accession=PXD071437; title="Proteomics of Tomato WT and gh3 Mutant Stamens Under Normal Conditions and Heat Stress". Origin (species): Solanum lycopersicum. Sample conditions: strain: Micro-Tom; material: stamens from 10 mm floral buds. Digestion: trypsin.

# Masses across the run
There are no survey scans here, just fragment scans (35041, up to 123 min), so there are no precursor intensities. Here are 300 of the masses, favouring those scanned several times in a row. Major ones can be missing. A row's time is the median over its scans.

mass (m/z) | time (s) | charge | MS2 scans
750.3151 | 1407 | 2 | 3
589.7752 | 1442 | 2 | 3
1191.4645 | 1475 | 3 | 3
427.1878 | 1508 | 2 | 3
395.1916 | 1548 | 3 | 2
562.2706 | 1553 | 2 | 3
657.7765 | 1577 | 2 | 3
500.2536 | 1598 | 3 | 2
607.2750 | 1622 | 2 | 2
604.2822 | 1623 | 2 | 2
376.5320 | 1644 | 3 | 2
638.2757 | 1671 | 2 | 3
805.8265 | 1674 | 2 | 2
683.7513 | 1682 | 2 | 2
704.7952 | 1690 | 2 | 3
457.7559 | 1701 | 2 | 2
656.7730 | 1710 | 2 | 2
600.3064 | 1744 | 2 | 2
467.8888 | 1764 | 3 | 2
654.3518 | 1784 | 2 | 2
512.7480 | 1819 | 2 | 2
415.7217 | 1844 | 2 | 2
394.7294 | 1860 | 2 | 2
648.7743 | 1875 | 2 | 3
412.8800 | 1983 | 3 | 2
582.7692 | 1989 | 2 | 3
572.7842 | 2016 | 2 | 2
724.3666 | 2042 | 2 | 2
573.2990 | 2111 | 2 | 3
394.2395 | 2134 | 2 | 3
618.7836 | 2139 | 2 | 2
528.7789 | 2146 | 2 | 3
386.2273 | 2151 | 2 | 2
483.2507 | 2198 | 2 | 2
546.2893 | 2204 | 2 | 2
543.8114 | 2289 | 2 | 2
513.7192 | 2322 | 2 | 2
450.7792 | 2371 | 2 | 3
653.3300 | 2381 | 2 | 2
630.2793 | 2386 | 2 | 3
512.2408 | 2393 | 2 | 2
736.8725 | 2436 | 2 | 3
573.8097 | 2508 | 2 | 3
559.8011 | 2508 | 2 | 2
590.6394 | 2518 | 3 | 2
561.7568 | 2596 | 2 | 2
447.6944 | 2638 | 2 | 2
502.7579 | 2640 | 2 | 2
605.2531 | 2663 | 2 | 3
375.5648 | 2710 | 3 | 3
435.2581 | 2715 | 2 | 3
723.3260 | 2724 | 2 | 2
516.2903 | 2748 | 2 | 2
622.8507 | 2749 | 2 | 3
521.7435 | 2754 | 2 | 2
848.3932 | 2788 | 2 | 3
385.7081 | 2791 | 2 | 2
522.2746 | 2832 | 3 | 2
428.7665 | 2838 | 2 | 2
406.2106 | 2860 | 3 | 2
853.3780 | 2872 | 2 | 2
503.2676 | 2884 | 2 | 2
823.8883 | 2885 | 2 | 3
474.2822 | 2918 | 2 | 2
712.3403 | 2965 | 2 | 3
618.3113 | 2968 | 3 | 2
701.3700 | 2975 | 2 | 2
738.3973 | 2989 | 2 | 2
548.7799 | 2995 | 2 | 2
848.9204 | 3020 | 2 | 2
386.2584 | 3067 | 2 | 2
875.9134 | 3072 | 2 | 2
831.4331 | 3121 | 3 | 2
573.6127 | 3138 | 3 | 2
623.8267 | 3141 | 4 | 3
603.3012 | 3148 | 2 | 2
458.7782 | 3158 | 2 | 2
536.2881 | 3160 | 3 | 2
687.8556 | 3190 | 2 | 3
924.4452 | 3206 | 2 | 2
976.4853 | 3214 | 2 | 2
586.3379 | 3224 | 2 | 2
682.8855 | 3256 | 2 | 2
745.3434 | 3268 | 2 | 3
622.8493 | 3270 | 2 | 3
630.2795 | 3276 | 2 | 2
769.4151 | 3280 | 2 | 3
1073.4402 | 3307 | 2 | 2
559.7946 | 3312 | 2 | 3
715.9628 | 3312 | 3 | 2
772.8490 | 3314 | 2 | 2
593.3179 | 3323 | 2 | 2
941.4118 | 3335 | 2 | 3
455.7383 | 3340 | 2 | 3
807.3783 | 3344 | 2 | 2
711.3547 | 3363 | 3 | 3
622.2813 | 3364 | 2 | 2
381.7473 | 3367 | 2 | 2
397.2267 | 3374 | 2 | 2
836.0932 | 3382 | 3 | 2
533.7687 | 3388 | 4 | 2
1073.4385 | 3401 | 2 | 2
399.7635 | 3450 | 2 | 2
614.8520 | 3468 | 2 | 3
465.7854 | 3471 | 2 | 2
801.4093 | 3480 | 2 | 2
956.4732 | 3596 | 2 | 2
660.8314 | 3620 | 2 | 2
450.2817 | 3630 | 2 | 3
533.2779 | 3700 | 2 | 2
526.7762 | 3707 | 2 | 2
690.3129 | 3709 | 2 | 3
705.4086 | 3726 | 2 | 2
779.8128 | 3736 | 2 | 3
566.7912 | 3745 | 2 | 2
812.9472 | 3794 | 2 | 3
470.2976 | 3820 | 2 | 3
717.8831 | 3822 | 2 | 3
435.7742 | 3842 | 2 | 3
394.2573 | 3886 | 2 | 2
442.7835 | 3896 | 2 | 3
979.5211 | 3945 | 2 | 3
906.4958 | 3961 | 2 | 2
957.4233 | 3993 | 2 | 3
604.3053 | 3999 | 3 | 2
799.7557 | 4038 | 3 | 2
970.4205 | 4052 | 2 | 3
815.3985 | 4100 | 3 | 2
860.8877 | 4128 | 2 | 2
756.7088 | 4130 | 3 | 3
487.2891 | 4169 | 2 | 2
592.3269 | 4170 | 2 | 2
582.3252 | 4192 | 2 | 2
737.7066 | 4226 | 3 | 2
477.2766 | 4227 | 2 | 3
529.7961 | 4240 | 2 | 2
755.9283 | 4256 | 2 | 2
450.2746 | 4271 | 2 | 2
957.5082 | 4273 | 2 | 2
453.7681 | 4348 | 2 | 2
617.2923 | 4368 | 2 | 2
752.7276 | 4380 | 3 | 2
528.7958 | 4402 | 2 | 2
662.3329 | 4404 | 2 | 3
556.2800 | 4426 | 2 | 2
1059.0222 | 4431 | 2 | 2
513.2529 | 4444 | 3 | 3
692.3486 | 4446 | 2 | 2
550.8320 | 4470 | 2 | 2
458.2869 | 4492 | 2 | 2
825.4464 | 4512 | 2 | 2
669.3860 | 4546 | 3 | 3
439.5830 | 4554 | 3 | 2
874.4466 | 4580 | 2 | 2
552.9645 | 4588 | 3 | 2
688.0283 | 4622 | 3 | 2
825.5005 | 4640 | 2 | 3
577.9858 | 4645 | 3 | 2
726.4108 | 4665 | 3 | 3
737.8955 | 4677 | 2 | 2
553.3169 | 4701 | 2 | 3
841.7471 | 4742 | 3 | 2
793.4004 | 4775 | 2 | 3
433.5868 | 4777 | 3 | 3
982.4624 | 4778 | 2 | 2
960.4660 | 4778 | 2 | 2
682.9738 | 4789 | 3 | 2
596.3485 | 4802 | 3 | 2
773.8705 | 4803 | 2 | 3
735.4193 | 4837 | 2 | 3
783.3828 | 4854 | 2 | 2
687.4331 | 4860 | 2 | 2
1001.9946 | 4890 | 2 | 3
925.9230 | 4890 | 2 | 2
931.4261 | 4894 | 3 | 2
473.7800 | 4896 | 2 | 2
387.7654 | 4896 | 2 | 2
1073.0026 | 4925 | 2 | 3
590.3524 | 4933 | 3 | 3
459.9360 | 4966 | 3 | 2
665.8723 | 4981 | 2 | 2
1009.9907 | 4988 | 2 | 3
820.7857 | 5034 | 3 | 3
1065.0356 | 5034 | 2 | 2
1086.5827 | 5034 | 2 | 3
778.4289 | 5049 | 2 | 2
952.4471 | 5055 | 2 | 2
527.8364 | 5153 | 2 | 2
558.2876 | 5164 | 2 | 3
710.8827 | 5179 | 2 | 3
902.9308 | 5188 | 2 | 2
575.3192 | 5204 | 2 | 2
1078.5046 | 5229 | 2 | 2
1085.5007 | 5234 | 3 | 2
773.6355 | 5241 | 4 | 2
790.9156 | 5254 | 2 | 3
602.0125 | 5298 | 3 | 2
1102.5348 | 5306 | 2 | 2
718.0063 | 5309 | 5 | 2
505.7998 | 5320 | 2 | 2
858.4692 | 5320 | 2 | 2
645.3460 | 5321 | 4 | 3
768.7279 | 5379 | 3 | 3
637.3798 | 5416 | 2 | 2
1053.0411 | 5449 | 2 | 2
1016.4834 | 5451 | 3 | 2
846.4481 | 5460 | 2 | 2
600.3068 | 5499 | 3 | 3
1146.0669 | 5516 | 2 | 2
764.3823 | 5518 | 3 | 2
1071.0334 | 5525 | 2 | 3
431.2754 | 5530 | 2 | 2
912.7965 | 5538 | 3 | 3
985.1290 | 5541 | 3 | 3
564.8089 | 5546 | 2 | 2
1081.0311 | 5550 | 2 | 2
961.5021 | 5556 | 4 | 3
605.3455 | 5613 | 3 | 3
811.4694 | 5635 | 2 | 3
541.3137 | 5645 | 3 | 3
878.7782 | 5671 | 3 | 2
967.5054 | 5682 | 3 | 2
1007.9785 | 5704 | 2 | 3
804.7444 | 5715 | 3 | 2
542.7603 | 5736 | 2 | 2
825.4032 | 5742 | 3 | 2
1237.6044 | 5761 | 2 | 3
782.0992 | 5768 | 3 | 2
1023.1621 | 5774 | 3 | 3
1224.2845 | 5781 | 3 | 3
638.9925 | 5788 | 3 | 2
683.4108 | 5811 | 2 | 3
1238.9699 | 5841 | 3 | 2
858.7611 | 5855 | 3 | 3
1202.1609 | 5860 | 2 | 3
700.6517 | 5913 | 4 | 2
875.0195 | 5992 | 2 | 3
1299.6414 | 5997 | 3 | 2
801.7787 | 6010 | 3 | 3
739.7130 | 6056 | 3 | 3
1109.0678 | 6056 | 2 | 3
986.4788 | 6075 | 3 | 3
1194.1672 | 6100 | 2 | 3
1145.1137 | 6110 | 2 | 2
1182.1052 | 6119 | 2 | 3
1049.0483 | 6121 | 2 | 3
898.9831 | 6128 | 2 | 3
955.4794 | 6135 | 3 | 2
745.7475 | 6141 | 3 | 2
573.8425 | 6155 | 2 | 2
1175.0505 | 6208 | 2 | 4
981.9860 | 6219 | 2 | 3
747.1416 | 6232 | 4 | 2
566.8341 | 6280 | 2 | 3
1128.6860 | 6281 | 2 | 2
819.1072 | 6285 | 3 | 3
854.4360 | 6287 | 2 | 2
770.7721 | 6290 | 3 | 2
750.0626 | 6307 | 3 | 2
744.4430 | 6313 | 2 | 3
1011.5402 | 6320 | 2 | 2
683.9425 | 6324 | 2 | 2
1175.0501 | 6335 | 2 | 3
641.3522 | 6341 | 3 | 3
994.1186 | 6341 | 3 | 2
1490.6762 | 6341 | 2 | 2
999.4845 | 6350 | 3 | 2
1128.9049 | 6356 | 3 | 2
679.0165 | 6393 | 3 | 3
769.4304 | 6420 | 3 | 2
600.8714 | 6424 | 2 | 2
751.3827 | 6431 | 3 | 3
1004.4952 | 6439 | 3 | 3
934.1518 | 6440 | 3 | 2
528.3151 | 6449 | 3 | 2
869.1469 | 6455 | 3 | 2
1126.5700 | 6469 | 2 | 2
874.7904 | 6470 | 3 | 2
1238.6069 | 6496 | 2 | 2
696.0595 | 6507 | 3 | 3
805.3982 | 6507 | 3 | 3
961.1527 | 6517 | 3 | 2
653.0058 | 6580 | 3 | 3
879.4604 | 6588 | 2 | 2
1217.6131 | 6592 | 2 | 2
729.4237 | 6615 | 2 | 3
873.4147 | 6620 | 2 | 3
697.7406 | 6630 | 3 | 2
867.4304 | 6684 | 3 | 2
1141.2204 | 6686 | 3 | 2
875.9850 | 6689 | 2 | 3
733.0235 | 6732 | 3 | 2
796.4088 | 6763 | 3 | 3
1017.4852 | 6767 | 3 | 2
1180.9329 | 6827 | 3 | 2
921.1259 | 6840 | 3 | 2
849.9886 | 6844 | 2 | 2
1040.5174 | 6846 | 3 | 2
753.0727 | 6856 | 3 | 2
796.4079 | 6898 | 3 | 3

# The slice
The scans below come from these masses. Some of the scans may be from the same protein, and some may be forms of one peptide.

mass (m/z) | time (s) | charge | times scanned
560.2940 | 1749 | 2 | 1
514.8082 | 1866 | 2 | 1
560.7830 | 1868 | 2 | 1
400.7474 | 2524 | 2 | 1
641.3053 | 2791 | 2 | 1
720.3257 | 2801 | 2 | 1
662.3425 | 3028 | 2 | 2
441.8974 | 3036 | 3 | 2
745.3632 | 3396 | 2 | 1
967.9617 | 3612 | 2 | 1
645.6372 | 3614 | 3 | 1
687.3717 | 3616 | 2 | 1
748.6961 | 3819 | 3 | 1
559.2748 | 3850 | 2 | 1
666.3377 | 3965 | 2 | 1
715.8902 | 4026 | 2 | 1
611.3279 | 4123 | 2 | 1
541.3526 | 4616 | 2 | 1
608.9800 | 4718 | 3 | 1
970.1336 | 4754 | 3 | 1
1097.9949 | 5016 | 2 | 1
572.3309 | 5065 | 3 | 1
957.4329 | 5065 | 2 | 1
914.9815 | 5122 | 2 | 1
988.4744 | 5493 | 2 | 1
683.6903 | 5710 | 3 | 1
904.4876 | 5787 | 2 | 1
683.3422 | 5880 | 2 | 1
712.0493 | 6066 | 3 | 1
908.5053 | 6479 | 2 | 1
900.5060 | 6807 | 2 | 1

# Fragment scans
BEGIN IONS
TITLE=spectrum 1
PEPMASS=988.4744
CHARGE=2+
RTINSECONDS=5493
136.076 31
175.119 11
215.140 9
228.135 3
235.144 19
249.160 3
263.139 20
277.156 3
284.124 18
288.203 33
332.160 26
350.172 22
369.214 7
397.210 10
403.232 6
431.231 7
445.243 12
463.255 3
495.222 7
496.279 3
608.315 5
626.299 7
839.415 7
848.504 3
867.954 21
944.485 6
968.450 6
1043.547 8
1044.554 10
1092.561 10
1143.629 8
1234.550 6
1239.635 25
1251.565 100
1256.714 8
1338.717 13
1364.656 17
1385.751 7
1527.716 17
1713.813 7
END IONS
Ion assignments:
  136.076 imm. Y
  175.119 y1
  235.144 a2
  249.160 int. YL-28
  263.139 b2
  277.156 int. YL
  284.124 int. PGE
  288.203 y2
  332.160 b3-18
  350.172 b3
  397.210 int. LPGE
  403.232 y3
  431.231 b4-18
  463.255 int. SVYL
  839.415 y6
  968.450 y7
  1234.550 y10-17
  1251.565 y10
  1364.656 y11
  1527.716 y12
  1713.813 y14
Call: YVSVYLPGEESWYDLR
ID confidence: 99%

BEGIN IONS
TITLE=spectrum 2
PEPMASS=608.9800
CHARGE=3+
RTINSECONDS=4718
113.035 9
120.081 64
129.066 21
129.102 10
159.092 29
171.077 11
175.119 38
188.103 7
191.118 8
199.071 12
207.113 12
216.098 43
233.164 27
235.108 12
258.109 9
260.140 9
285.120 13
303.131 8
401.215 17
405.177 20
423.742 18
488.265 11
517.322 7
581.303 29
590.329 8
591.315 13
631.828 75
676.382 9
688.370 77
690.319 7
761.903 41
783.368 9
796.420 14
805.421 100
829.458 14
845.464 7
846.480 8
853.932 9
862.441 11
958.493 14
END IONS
Ion assignments:
  120.081 imm. F
  159.092 imm. W
  175.119 y1
  188.103 a2
  199.071 b2-17
  207.113 int. SF-28
  216.098 b2
  235.108 int. SF
  285.120 b3-18
  303.131 b3
  423.742 y7(2+)
  488.265 y8(2+)
  517.322 y4
  581.303 y9(2+)
  631.828 y10(2+)
  688.370 y11(2+)
  761.903 y12(2+)
  796.420 y13-18(2+)
  805.421 y13(2+)
  829.458 y7-17
  846.480 y7
  853.932 y14-17(2+)
  862.441 y14(2+)
  958.493 y8-17
Call: TNSFLTWESLESVRR
ID confidence: 99%

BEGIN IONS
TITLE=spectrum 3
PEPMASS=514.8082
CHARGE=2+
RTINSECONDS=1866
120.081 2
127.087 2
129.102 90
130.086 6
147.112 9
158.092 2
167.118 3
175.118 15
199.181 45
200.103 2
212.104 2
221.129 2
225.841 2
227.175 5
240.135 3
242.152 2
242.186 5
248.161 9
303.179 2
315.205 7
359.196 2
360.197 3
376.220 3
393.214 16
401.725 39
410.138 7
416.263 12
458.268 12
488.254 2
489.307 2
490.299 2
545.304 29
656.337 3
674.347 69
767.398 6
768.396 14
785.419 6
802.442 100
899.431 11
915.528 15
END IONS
Ion assignments:
  158.092 y1-17
  175.118 y1
  199.181 a2
  227.175 b2
  242.152 int. LQ
  242.186 int. IK
  303.179 y2
  393.214 y6-17(2+)
  401.725 y6(2+)
  416.263 y3
  458.268 y7(2+)
  545.304 y4
  656.337 y5-18
  674.347 y5
  785.419 y6-17
  802.442 y6
  915.528 y7
Call: IIKEELQR
ID confidence: 99%

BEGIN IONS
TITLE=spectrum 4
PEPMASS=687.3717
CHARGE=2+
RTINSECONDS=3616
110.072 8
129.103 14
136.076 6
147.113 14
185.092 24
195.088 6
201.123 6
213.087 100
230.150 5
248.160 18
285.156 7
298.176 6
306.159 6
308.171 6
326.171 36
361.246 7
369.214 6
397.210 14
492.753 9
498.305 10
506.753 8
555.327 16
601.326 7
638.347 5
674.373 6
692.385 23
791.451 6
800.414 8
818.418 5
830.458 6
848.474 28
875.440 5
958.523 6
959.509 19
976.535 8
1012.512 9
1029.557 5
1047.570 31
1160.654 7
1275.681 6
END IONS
Ion assignments: no ion series assigned
Call: no confident match

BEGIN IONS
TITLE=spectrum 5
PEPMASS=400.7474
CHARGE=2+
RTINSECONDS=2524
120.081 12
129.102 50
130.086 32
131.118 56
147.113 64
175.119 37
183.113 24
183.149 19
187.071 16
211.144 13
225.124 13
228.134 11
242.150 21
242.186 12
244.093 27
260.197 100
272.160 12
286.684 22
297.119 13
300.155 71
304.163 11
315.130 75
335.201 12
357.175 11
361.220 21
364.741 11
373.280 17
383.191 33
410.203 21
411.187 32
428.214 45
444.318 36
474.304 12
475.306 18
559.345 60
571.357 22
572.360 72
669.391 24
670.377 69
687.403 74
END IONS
Ion assignments:
  129.102 y1-18
  130.086 y1-17
  147.113 y1
  187.071 int. DA
  225.124 b2-17
  242.150 b2
  242.186 y2-18
  244.093 int. QD
  260.197 y2
  300.155 int. DAI
  315.130 int. QDA
  335.201 y6-18(2+)
  357.175 b3
  373.280 y3
  410.203 b4-18
  411.187 b4-17
  428.214 b4
  444.318 y4
  559.345 y5
  669.391 y6-18
  670.377 y6-17
  687.403 y6
Call: IQDAILK
ID confidence: 98%

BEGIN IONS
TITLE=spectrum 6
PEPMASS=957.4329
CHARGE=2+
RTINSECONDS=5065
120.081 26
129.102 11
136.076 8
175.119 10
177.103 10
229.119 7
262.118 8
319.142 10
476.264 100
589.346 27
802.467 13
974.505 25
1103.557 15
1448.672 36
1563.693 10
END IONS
Ion assignments:
  120.081 imm. F
  175.119 y1
  177.103 a2
  262.118 int. FN
  319.142 b3
  476.264 y4
  589.346 y5
  802.467 y7
  974.505 y9
  1103.557 y10
  1448.672 y13
Call: GFNFDTEEGDNVLPGFR
ID confidence: 99%

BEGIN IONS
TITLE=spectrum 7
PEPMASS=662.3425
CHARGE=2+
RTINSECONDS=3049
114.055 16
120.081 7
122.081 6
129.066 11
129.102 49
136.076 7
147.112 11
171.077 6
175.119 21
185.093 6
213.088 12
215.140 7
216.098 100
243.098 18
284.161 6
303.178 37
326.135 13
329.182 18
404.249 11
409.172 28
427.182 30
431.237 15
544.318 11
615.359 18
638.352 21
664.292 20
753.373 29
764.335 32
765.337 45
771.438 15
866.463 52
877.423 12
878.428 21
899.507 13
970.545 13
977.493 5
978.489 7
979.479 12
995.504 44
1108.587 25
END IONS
Ion assignments:
  120.081 imm. F
  129.102 y1-18
  147.112 y1
  216.098 b2
  329.182 b3
  404.249 y3
  638.352 y5
  753.373 y6
  866.463 y7
  977.493 y8-18
  978.489 y8-17
  995.504 y8
  1108.587 y9
Call: TNLELDSFKEK
ID confidence: 99%

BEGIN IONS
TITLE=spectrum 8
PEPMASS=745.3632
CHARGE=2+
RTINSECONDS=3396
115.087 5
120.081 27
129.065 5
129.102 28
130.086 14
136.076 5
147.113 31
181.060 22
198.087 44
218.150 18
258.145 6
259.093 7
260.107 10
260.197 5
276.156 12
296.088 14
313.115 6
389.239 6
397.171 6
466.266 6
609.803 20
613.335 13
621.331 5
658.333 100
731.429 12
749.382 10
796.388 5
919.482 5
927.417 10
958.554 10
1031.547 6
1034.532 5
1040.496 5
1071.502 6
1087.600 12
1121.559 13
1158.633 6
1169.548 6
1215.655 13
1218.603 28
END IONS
Ion assignments:
  129.102 y1-18
  130.086 y1-17
  147.113 y1
  258.145 y2-18
  276.156 y2
  389.239 y3
  397.171 int. PPSD
  609.803 y11(2+)
  621.331 y5
  658.333 y12(2+)
  749.382 y6
  919.482 y8
  1034.532 y9
  1121.559 y10
  1218.603 y11
Call: SSPPSDGIQTMIEK
ID confidence: 99%

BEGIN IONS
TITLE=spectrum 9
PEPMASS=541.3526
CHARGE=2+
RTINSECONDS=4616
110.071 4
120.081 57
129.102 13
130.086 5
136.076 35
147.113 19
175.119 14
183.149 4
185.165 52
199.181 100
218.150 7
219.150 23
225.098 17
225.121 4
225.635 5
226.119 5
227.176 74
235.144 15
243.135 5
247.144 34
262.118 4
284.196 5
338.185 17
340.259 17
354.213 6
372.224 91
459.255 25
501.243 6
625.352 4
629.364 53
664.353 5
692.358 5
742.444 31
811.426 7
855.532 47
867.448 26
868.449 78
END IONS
Ion assignments:
  129.102 y1-18
  130.086 y1-17
  147.113 y1
  199.181 a2
  218.150 y2
  226.119 int. PGA
  227.176 b2
  284.196 int. LLG
  340.259 b3
  354.213 y4-18
  372.224 y4
  459.255 y5
  629.364 y7
  742.444 y8
  855.532 y9
Call: IILLGLSPGAK
ID confidence: 99%

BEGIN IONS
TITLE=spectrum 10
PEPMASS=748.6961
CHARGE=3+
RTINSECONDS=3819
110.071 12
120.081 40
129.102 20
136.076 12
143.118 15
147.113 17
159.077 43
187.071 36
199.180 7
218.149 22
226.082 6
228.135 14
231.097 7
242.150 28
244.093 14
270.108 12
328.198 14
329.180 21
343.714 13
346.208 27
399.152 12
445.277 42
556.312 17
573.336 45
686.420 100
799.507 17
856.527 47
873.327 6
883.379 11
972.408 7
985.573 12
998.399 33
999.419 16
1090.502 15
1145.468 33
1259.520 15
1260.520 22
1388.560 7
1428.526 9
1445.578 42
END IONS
Ion assignments:
  110.071 imm. H
  120.081 imm. F
  129.102 y1-18
  147.113 y1
  159.077 a2
  187.071 b2
  218.149 y2
  226.082 int. NE-18
  228.135 int. QV
  231.097 int. TE
  242.150 int. IQ
  244.093 int. NE
  270.108 b3-18
  328.198 y3-18
  329.180 y3-17
  343.714 y6(2+)
  346.208 y3
  399.152 b4-18
  445.277 y4
  556.312 y5-17
  573.336 y5
  686.420 y6
  799.507 y7
  856.527 y8
  883.379 b8
  985.573 y9
  998.399 b9
  1145.468 b10
  1259.520 b11
  1260.520 b11 13C
  1388.560 b12
  1445.578 b13
Call: DATEVTHEDFNEGIIQVQAK
ID confidence: 99%

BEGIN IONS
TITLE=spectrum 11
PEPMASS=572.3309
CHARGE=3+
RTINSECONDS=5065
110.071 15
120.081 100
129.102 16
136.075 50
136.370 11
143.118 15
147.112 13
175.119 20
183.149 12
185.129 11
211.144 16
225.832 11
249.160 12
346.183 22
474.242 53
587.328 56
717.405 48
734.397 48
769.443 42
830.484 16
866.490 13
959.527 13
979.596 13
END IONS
Ion assignments:
  120.081 imm. F
  175.119 y1
  211.144 b2-17
  346.183 y3
  474.242 y4
  587.328 y5
  734.397 y6
  769.443 b7
  866.490 b8
  979.596 b9
Call: KVEIELGPLFIQGNR as its M+2 isotope
ID confidence: 99%

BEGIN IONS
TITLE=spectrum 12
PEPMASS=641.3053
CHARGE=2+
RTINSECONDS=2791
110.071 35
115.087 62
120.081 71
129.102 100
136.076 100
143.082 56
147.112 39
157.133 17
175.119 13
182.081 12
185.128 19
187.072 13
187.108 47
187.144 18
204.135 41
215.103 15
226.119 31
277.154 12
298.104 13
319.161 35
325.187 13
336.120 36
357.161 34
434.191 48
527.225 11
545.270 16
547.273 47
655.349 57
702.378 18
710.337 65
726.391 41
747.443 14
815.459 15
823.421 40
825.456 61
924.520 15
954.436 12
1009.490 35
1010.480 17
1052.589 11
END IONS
Ion assignments:
  115.087 a2
  129.102 y1-18
  136.076 imm. Y
  143.082 b2
  147.112 y1
  187.072 int. EG
  187.108 y2-17
  204.135 y2
  277.154 int. LY
  319.161 y3
  434.191 y4
  547.273 y5
  710.337 y6
  823.421 y7
  1009.490 y9
Call: AAEGELYIDDGK as its M+1 isotope
ID confidence: 99%

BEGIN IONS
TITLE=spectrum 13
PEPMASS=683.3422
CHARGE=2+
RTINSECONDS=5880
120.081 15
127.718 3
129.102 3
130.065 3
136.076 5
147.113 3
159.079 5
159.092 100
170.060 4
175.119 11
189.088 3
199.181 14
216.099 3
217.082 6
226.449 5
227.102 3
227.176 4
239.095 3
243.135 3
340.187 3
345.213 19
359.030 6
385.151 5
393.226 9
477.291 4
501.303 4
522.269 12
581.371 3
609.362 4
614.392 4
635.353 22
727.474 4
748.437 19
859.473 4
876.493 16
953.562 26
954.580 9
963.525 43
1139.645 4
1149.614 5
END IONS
Ion assignments:
  120.081 imm. F
  159.092 imm. W
  175.119 y1
  189.088 a2
  216.099 int. SQ
  217.082 b2
  243.135 int. LE
  385.151 b3-18
  393.226 y3
  522.269 y4
  635.353 y5
  748.437 y6
  859.473 y7-17
  876.493 y7
  963.525 y8
  1149.614 y9
Call: DTWSQLLEFAR
ID confidence: 99%
Probably co-isolated: LIWPELIGVPTK (2+), giving y1 147.113, b2 227.176, y3 345.213, y5 501.303, y6 614.392, y7 727.474, y9 953.562, y10 1139.645

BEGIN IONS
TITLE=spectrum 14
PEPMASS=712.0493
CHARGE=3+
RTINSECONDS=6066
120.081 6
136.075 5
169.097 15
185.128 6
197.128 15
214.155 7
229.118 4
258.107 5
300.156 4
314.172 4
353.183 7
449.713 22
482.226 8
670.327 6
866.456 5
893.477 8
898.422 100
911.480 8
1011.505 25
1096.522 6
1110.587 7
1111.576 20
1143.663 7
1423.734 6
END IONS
Ion assignments:
  185.128 int. AI
  214.155 a2
  229.118 int. VE
  258.107 int. QE
  300.156 int. VEA
  314.172 int. EAI
  353.183 b3-17
  449.713 y7(2+)
  482.226 b4-17
  670.327 y5
  893.477 b8-18
  898.422 y7
  911.480 b8
  1011.505 y8
  1423.734 y12
Call: QIQELVEAIVLPMTHQER
ID confidence: 90%

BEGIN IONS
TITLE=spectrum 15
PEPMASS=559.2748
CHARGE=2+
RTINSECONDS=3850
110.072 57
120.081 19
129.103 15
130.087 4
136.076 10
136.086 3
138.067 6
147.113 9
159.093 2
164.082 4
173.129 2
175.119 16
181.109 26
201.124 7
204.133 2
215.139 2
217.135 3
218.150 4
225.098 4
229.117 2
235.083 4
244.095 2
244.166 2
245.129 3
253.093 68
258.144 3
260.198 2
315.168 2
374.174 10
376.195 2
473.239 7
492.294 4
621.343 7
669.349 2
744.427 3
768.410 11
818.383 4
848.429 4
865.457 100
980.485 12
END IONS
Ion assignments:
  110.072 imm. H
  120.081 imm. F
  175.119 y1
  201.124 int. EV-28
  217.135 int. PF-28
  225.098 a2
  229.117 int. EV
  235.083 b2-18
  245.129 int. PF
  253.093 b2
  374.174 int. PFE
  376.195 y3-17
  473.239 int. PFEV
  492.294 y4
  621.343 y5
  768.410 y6
  848.429 y7-17
  865.457 y7
  980.485 y8
Call: HDPFEVFAR
ID confidence: 99%

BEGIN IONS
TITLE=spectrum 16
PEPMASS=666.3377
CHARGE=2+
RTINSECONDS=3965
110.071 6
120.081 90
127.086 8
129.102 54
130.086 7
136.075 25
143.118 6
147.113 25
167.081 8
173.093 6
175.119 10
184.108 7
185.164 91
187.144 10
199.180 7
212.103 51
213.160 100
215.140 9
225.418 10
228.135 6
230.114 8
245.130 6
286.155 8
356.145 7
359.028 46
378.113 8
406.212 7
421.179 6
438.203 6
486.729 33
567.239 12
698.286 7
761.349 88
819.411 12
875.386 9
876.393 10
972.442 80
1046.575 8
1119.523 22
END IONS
Ion assignments:
  120.081 imm. F
  129.102 y1-18
  130.086 y1-17
  147.113 y1
  184.108 int. PN-28
  185.164 a2
  212.103 int. PN
  213.160 b2
  245.130 int. FP
  356.145 int. PEE
  406.212 y3
  438.203 y7(2+)
  486.729 y8(2+)
  567.239 int. PNPEE
  698.286 int. PNPEEM
  761.349 y6
  875.386 y7
  876.393 y7 13C
  972.442 y8
  1119.523 y9
Call: VLFPNPEEMQK
ID confidence: 99%

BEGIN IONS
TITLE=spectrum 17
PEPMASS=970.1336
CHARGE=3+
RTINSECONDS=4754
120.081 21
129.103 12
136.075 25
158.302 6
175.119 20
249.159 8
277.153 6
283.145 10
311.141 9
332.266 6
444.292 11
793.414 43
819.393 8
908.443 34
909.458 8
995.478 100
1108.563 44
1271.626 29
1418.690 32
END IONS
Ion assignments:
  120.081 imm. F
  136.075 imm. Y
  175.119 y1
  249.159 int. YL-28
  277.153 int. YL
  283.145 int. FY-28
  311.141 int. FY
  444.292 y4
  793.414 y7
  819.393 b16(2+)
  908.443 y8
  995.478 y9
  1108.563 y10
  1271.626 y11
  1418.690 y12
Call: VKEEQIDGGSSSSSVFYLSDGYEGVLR
ID confidence: 90%

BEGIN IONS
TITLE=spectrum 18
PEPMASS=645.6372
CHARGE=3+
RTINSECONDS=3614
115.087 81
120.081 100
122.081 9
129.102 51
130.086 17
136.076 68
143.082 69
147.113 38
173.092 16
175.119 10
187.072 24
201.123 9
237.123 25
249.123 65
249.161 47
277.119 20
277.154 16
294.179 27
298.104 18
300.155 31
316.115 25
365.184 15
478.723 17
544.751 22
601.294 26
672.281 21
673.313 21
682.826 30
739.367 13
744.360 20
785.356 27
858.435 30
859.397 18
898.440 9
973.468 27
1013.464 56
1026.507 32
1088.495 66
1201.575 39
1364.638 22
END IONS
Ion assignments:
  115.087 a2
  120.081 imm. F
  129.102 y1-18
  130.086 y1-17
  136.076 imm. Y
  143.082 b2
  147.113 y1
  187.072 int. EG
  249.123 int. EF-28
  277.119 int. EF
  277.154 y2-17
  294.179 y2
  298.104 int. EGE-18
  300.155 int. GEL
  316.115 int. EGE
  478.723 y8-17(2+)
  544.751 y9(2+)
  601.294 y10(2+)
  673.313 y5
  682.826 y11(2+)
  739.367 y12(2+)
  858.435 y7
  973.468 y8
  1088.495 y9
  1201.575 y10
  1364.638 y11
Call: AAEGELYIDDGKSYEFK
ID confidence: 99%

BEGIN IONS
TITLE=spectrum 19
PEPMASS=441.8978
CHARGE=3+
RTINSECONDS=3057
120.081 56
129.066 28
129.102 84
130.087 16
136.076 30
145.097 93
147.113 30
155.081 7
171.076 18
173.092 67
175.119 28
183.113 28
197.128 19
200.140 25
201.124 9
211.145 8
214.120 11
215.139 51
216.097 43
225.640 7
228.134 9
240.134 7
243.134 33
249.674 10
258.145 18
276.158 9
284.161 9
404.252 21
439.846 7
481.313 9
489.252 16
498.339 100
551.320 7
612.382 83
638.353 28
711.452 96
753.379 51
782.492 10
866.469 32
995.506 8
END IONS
Same neutral mass as scan 7, at another charge and at about the same time. Shared peaks include scan 7's b2, y1, y3, y5, y6, y7 and y8.
Ion assignments:
  120.081 imm. F
  129.102 y1-18
  130.087 y1-17
  147.113 y1
  216.097 b2
  258.145 y2-18
  276.158 y2
  404.252 y3
  489.252 y8-18(2+)
  551.320 y4
  638.353 y5
  753.379 y6
  866.469 y7
  995.506 y8
Call: TNLELDSFKEK
ID confidence: 99%
Probably co-isolated: TAVNPLLR (2+), giving b2 173.092, y1 175.119, y4 498.339, y5 612.382, y6 711.452, y7 782.492

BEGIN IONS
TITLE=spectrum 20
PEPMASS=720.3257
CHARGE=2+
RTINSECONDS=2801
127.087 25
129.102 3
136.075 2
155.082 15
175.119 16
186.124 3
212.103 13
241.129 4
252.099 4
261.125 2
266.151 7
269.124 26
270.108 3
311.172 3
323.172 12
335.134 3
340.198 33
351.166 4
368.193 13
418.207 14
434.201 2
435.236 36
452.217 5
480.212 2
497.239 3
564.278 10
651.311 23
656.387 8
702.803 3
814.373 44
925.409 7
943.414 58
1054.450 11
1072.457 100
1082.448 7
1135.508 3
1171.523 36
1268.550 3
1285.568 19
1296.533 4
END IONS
Ion assignments:
  127.087 a2
  136.075 imm. Y
  155.082 b2
  175.119 y1
  212.103 int. PN
  241.129 a3
  252.099 b3-17
  261.125 int. PY
  269.124 b3
  311.172 int. PNV
  340.198 a4
  351.166 b4-17
  368.193 b4
  418.207 y3-17
  435.236 y3
  480.212 b5-17
  497.239 b5
  564.278 y4
  651.311 y5
  814.373 y6
  925.409 y7-18
  943.414 y7
  1054.450 y8-18
  1072.457 y8
  1171.523 y9
  1268.550 y10-17
  1285.568 y10
Call: GPNVEEYSEPYR
ID confidence: 99%

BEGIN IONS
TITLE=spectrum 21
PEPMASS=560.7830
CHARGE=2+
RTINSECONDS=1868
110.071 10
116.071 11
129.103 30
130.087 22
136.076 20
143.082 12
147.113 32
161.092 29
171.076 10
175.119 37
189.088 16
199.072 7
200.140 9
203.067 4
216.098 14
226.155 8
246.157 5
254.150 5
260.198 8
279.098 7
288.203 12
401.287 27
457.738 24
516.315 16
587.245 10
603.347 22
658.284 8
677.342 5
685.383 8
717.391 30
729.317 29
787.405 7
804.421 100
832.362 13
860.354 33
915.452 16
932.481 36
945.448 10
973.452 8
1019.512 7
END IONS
Ion assignments:
  161.092 a2
  171.076 b2-18
  175.119 y1
  189.088 b2
  203.067 int. SD
  216.098 int. SQ
  288.203 y2
  401.287 y3
  457.738 y8-18(2+)
  516.315 y4
  587.245 b6-18
  603.347 y5
  717.391 y6
  804.421 y7
  915.452 y8-17
  932.481 y8
  1019.512 y9
Call: TSQSNSDLIR
ID confidence: 99%

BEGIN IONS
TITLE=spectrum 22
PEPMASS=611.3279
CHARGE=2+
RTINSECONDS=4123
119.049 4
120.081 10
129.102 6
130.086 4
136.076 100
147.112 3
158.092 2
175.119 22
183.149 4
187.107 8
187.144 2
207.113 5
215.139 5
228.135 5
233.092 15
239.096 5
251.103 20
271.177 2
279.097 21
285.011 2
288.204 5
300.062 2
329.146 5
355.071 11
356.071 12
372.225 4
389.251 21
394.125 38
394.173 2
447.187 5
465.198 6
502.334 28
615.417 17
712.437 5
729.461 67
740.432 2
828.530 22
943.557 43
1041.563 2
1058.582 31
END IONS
Ion assignments:
  136.076 imm. Y
  158.092 y1-17
  175.119 y1
  187.144 int. IT-28
  215.139 int. IT
  228.135 int. NL
  251.103 a2
  271.177 y2-17
  279.097 b2
  288.204 y2
  329.146 int. DVN
  372.225 y3-17
  389.251 y3
  394.125 b3
  502.334 y4
  615.417 y5
  712.437 y6-17
  729.461 y6
  828.530 y7
  943.557 y8
  1041.563 y9-17
  1058.582 y9
Call: YDDVNLITIR
ID confidence: 99%

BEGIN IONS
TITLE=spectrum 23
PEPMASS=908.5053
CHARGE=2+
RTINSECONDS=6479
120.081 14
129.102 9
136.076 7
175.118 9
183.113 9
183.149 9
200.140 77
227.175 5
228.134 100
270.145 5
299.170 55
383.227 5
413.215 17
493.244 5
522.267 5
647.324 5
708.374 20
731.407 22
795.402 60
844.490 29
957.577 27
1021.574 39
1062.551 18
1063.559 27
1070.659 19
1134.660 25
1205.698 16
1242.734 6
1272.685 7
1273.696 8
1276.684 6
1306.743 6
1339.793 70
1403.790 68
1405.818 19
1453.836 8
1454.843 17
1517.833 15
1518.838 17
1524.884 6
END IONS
Ion assignments:
  175.118 y1
  200.140 a2
  227.175 int. LL
  228.134 b2
  270.145 int. PTA
  299.170 b3
  383.227 int. PTAL
  413.215 b4
  493.244 b5-17
  522.267 y4
  708.374 y6
  731.407 y7-64
  795.402 y7
  844.490 y8-64
  957.577 y9-64
  1021.574 y9
  1070.659 y10-64
  1134.660 y10
  1205.698 y11
  1242.734 y12-64
  1306.743 y12
  1339.793 y13-64
  1403.790 y13
  1453.836 y14-64
  1517.833 y14
  1518.838 y14 13C
  1524.884 y15-64
Call: NLANPTALLLSSVSM[Oxidation]LR
ID confidence: 99%

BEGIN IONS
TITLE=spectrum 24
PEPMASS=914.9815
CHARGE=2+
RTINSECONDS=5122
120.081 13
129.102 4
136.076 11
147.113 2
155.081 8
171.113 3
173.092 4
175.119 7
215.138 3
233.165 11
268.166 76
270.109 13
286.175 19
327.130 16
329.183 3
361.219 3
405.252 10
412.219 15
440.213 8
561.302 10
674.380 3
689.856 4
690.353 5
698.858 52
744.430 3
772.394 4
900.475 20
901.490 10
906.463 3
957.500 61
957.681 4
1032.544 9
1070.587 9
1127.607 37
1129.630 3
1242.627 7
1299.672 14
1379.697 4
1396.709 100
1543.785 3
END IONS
Ion assignments:
  120.081 imm. F
  155.081 b2-18
  171.113 int. GI
  173.092 b2
  175.119 y1
  215.138 int. TL
  268.166 b3-18
  270.109 int. PGD
  286.175 b3
  327.130 int. PGDG
  361.219 y3
  440.213 int. PGDGI
  561.302 y5
  674.380 y6
  689.856 y14-18(2+)
  690.353 y14-17(2+)
  698.858 y14(2+)
  772.394 y15(2+)
  900.475 y8
  906.463 parent-17(2+)
  957.500 y9
  1070.587 y10
  1127.607 y11
  1242.627 y12
  1299.672 y13
  1379.697 y14-17
  1396.709 y14
  1543.785 y15
Call: ATLFPGDGIGPEIAESVR
ID confidence: 90%

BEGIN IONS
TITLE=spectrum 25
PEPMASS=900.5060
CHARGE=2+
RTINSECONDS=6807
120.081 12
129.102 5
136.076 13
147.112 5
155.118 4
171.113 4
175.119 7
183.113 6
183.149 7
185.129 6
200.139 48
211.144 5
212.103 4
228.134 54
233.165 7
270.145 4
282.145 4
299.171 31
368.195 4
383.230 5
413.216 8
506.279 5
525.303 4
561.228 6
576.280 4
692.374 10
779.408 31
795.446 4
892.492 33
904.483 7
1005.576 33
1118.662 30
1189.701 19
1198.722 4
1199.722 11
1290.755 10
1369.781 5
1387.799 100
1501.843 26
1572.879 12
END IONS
Against scan 23, this peptide measures about 16.00 Da lighter. Recurring here: that scan's b2, b3, b4 and y1. Shifted by that mass: that scan's y4 to 506.279, y6 to 692.374, y7 to 779.408, y9 to 1005.576, y10 to 1118.662.
Ion assignments:
  175.119 y1
  185.129 int. LA
  200.139 a2
  212.103 int. NP
  228.134 b2
  270.145 int. PTA
  282.145 b3-17
  299.171 b3
  383.230 int. PTAL
  413.216 b4
  506.279 y4
  692.374 y6
  779.408 y7
  892.492 y8
  1005.576 y9
  1118.662 y10
  1189.701 y11
  1290.755 y12
  1369.781 y13-18
  1387.799 y13
  1501.843 y14
  1572.879 y15
Call: NLANPTALLLSSVSMLR
ID confidence: 99%

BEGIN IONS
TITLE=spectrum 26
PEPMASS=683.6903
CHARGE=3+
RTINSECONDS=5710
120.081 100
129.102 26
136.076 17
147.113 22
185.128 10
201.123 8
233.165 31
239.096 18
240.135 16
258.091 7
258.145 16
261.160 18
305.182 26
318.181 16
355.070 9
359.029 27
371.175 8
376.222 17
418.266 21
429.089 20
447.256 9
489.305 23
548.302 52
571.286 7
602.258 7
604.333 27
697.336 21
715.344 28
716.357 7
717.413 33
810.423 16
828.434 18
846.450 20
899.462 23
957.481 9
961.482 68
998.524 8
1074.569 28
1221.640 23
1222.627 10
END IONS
Ion assignments:
  120.081 imm. F
  129.102 y1-18
  147.113 y1
  185.128 int. AI
  201.123 y4-17(2+)
  233.165 int. IF-28
  240.135 b2-18
  258.091 int. PC[Carbamidomethyl]
  258.145 b2
  261.160 int. IF
  305.182 y3
  371.175 int. PC[Carbamidomethyl]I
  418.266 y4
  489.305 y5
  602.258 b5
  604.333 y6
  697.336 b6-18
  715.344 b6
  717.413 y7
  810.423 b7-18
  828.434 b7
  846.450 y8
  957.481 b8-18
  961.482 y9
  1074.569 y10
  1221.640 y11
Call: EKSPC[Carbamidomethyl]IIFIDEIDAIGTK
ID confidence: 99%

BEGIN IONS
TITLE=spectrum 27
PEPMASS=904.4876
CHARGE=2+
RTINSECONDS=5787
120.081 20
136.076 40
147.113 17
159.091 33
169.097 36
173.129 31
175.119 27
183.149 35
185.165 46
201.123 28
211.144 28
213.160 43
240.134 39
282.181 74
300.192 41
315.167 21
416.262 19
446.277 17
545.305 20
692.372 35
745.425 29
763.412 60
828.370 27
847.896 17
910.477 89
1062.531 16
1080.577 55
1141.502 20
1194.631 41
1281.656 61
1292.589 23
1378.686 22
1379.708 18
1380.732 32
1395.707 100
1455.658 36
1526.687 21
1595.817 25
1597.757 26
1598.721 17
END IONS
Ion assignments:
  120.081 imm. F
  173.129 int. LS-28
  175.119 y1
  185.165 a2
  201.123 int. LS
  213.160 b2
  282.181 b3-18
  300.192 b3
  315.167 int. SIN
  416.262 y3
  545.305 y4
  692.372 y5
  763.412 y6
  910.477 y7
  1080.577 y9
  1194.631 y10
  1281.656 y11
  1378.686 y12-17
  1395.707 y12
  1595.817 y14
Call: VLSINSNGLFAFEQLR
ID confidence: 99%
Probably co-isolated: LPAAYDDAMDGLEWLK (2+), giving y1 147.113, b2 211.144, y3 446.277, y6 745.425, y9 1062.531, y11 1292.589, y13 1526.687

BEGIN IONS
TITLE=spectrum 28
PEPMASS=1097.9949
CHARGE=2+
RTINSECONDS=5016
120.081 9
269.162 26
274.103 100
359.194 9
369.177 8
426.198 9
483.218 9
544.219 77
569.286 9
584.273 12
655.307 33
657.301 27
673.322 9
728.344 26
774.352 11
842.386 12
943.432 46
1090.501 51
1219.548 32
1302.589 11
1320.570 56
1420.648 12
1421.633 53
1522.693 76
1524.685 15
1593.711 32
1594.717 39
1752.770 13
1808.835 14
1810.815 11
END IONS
Ion assignments:
  120.081 imm. F
  269.162 y2
  274.103 b3
  369.177 b4-18
  426.198 b5-18
  483.218 b6-18
  544.219 y4
  584.273 b7-18
  655.307 b8-18
  657.301 y5
  673.322 b8
  728.344 y6
  774.352 b9
  842.386 y7
  943.432 y8
  1090.501 y9
  1219.548 y10
  1302.589 y11-18
  1320.570 y11
  1421.633 y12
  1522.693 y13
  1593.711 y14
  1594.717 y14 13C
  1808.835 y17
Call: TGDLGGTATTTEFTNAIC[Carbamidomethyl]DHL
ID confidence: 99%

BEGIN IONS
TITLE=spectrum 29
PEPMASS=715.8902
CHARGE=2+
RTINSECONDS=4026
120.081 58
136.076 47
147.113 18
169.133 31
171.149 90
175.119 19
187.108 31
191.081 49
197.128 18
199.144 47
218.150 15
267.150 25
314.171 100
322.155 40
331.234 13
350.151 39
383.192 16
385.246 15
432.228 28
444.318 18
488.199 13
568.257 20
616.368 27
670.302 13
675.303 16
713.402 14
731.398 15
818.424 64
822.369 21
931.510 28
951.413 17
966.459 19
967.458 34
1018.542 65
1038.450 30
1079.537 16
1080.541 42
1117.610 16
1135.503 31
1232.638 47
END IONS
Ion assignments:
  147.113 y1
  171.149 a2
  187.108 int. VS
  199.144 b2
  218.150 y2
  314.171 b3
  331.234 y3
  444.318 y4
  616.368 y6
  731.398 y7
  818.424 y8
  931.510 y9
  1018.542 y10
  1117.610 y11
  1232.638 y12
Call: VVDVSISDGDLIAK
ID confidence: 99%

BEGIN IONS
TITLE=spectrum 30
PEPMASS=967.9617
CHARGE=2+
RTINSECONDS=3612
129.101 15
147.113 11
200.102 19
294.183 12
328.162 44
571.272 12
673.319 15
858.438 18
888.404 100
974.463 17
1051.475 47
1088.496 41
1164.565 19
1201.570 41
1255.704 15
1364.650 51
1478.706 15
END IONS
The same neutral mass as scan 18, at another charge and at about the same time. The peaks in common include that scan's y1, y2, y5, y7, y9, y10 and y11.
Ion assignments:
  129.101 y1-18
  147.113 y1
  294.183 y2
  571.272 b6
  673.319 y5
  858.438 y7
  888.404 y15-17(2+)
  1088.496 y9
  1201.570 y10
  1364.650 y11
Call: AAEGELYIDDGKSYEFK
ID confidence: 90%

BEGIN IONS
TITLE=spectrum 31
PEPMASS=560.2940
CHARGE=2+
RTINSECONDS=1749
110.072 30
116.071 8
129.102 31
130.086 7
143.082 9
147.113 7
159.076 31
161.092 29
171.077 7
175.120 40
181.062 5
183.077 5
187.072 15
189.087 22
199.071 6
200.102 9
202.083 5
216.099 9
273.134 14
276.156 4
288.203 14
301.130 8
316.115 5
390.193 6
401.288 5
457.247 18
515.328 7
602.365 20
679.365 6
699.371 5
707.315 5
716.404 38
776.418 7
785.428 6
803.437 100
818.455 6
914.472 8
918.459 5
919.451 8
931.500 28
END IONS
Ion assignments:
  161.092 a2
  171.077 b2-18
  175.120 y1
  189.087 b2
  202.083 int. SN
  216.099 int. SQ
  288.203 y2
  401.288 y3
  457.247 y8-18(2+)
  515.328 y4
  602.365 y5
  699.371 y6-17
  716.404 y6
  785.428 y7-18
  803.437 y7
  914.472 y8-17
  931.500 y8
Call: TSQSNSNLIR
ID confidence: 99%

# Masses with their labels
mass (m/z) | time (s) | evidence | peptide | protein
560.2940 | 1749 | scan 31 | TSQSNSNLIR | Isopropylmalate dehydrogenase-like domain-containing protein (A0A3Q7HUE5)
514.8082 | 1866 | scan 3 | IIKEELQR | TBP1
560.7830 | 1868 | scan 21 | TSQSNSDLIR | Isopropylmalate dehydrogenase-like domain-containing protein (A0A3Q7HUE5)
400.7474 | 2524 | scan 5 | IQDAILK | Isopropylmalate dehydrogenase-like domain-containing protein (A0A3Q7HUE5)
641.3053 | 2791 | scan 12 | AAEGELYIDDGK as its M+1 isotope | gluII
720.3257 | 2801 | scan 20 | GPNVEEYSEPYR | gluII
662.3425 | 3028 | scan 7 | TNLELDSFKEK | TBP1
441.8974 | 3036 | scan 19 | TNLELDSFKEK | TBP1
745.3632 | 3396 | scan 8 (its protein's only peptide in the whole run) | SSPPSDGIQTMIEK | Lipoyl-binding domain-containing protein (A0A3Q7GWP0) (rests on one peptide)
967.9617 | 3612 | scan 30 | AAEGELYIDDGKSYEFK | gluII
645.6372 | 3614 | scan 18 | AAEGELYIDDGKSYEFK | gluII
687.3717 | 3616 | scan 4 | unknown | -
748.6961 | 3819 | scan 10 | DATEVTHEDFNEGIIQVQAK | TBP1
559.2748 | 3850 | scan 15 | HDPFEVFAR | gluII
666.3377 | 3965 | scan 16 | VLFPNPEEMQK | gluII
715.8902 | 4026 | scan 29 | VVDVSISDGDLIAK | gluII
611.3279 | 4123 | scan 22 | YDDVNLITIR | Isopropylmalate dehydrogenase-like domain-containing protein (A0A3Q7HUE5)
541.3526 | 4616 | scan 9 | IILLGLSPGAK | gluII
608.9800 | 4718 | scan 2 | TNSFLTWESLESVRR | Isopropylmalate dehydrogenase-like domain-containing protein (A0A3Q7HUE5)
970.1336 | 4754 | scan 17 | VKEEQIDGGSSSSSVFYLSDGYEGVLR | gluII
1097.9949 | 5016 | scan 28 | TGDLGGTATTTEFTNAIC[Carbamidomethyl]DHL | Isopropylmalate dehydrogenase-like domain-containing protein (A0A3Q7HUE5)
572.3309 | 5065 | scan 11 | KVEIELGPLFIQGNR as its M+2 isotope | gluII
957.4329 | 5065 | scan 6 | GFNFDTEEGDNVLPGFR | TIG
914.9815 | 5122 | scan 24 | ATLFPGDGIGPEIAESVR | Isopropylmalate dehydrogenase-like domain-containing protein (A0A3Q7HUE5)
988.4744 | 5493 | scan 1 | YVSVYLPGEESWYDLR | gluII
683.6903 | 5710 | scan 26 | EKSPC[Carbamidomethyl]IIFIDEIDAIGTK | TBP1
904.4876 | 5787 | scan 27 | VLSINSNGLFAFEQLR | gluII
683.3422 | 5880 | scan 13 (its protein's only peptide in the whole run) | DTWSQLLEFAR | Defective in cullin neddylation protein (A0A3Q7HGH4) (rests on one peptide)
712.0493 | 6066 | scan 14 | QIQELVEAIVLPMTHQER | TBP1
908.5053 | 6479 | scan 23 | NLANPTALLLSSVSM[Oxidation]LR | Isopropylmalate dehydrogenase-like domain-containing protein (A0A3Q7HUE5)
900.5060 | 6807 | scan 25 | NLANPTALLLSSVSMLR | Isopropylmalate dehydrogenase-like domain-containing protein (A0A3Q7HUE5)

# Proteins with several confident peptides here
- Scans 1, 9, 11, 12, 15, 16, 17, 18, 20, 27, 29 and 30: 11 peptides of Probable glucan 1,3-alpha-glucosidase (gluII, A0A3Q7G3K3). These scans cover residues 52-65, 128-163, 171-186, 241-252, 415-425, 735-750, 809-825, 865-875 and 885-899 of its 921 residues.
- Scans 2, 5, 21, 22, 23, 24, 25, 28 and 31: 8 peptides of Isopropylmalate dehydrogenase-like domain-containing protein (A0A3Q7HUE5). These scans cover residues 29-56, 81-95, 142-151, 305-321, 332-338, 379-388 and 697-717 of its 717 residues.
- Scans 3, 7, 10, 14, 19 and 26: 5 peptides of 26S proteasome regulatory subunit 6A homolog (TBP1, P54776). These scans cover residues 37-55, 178-195, 261-278 and 395-414 of its 423 residues.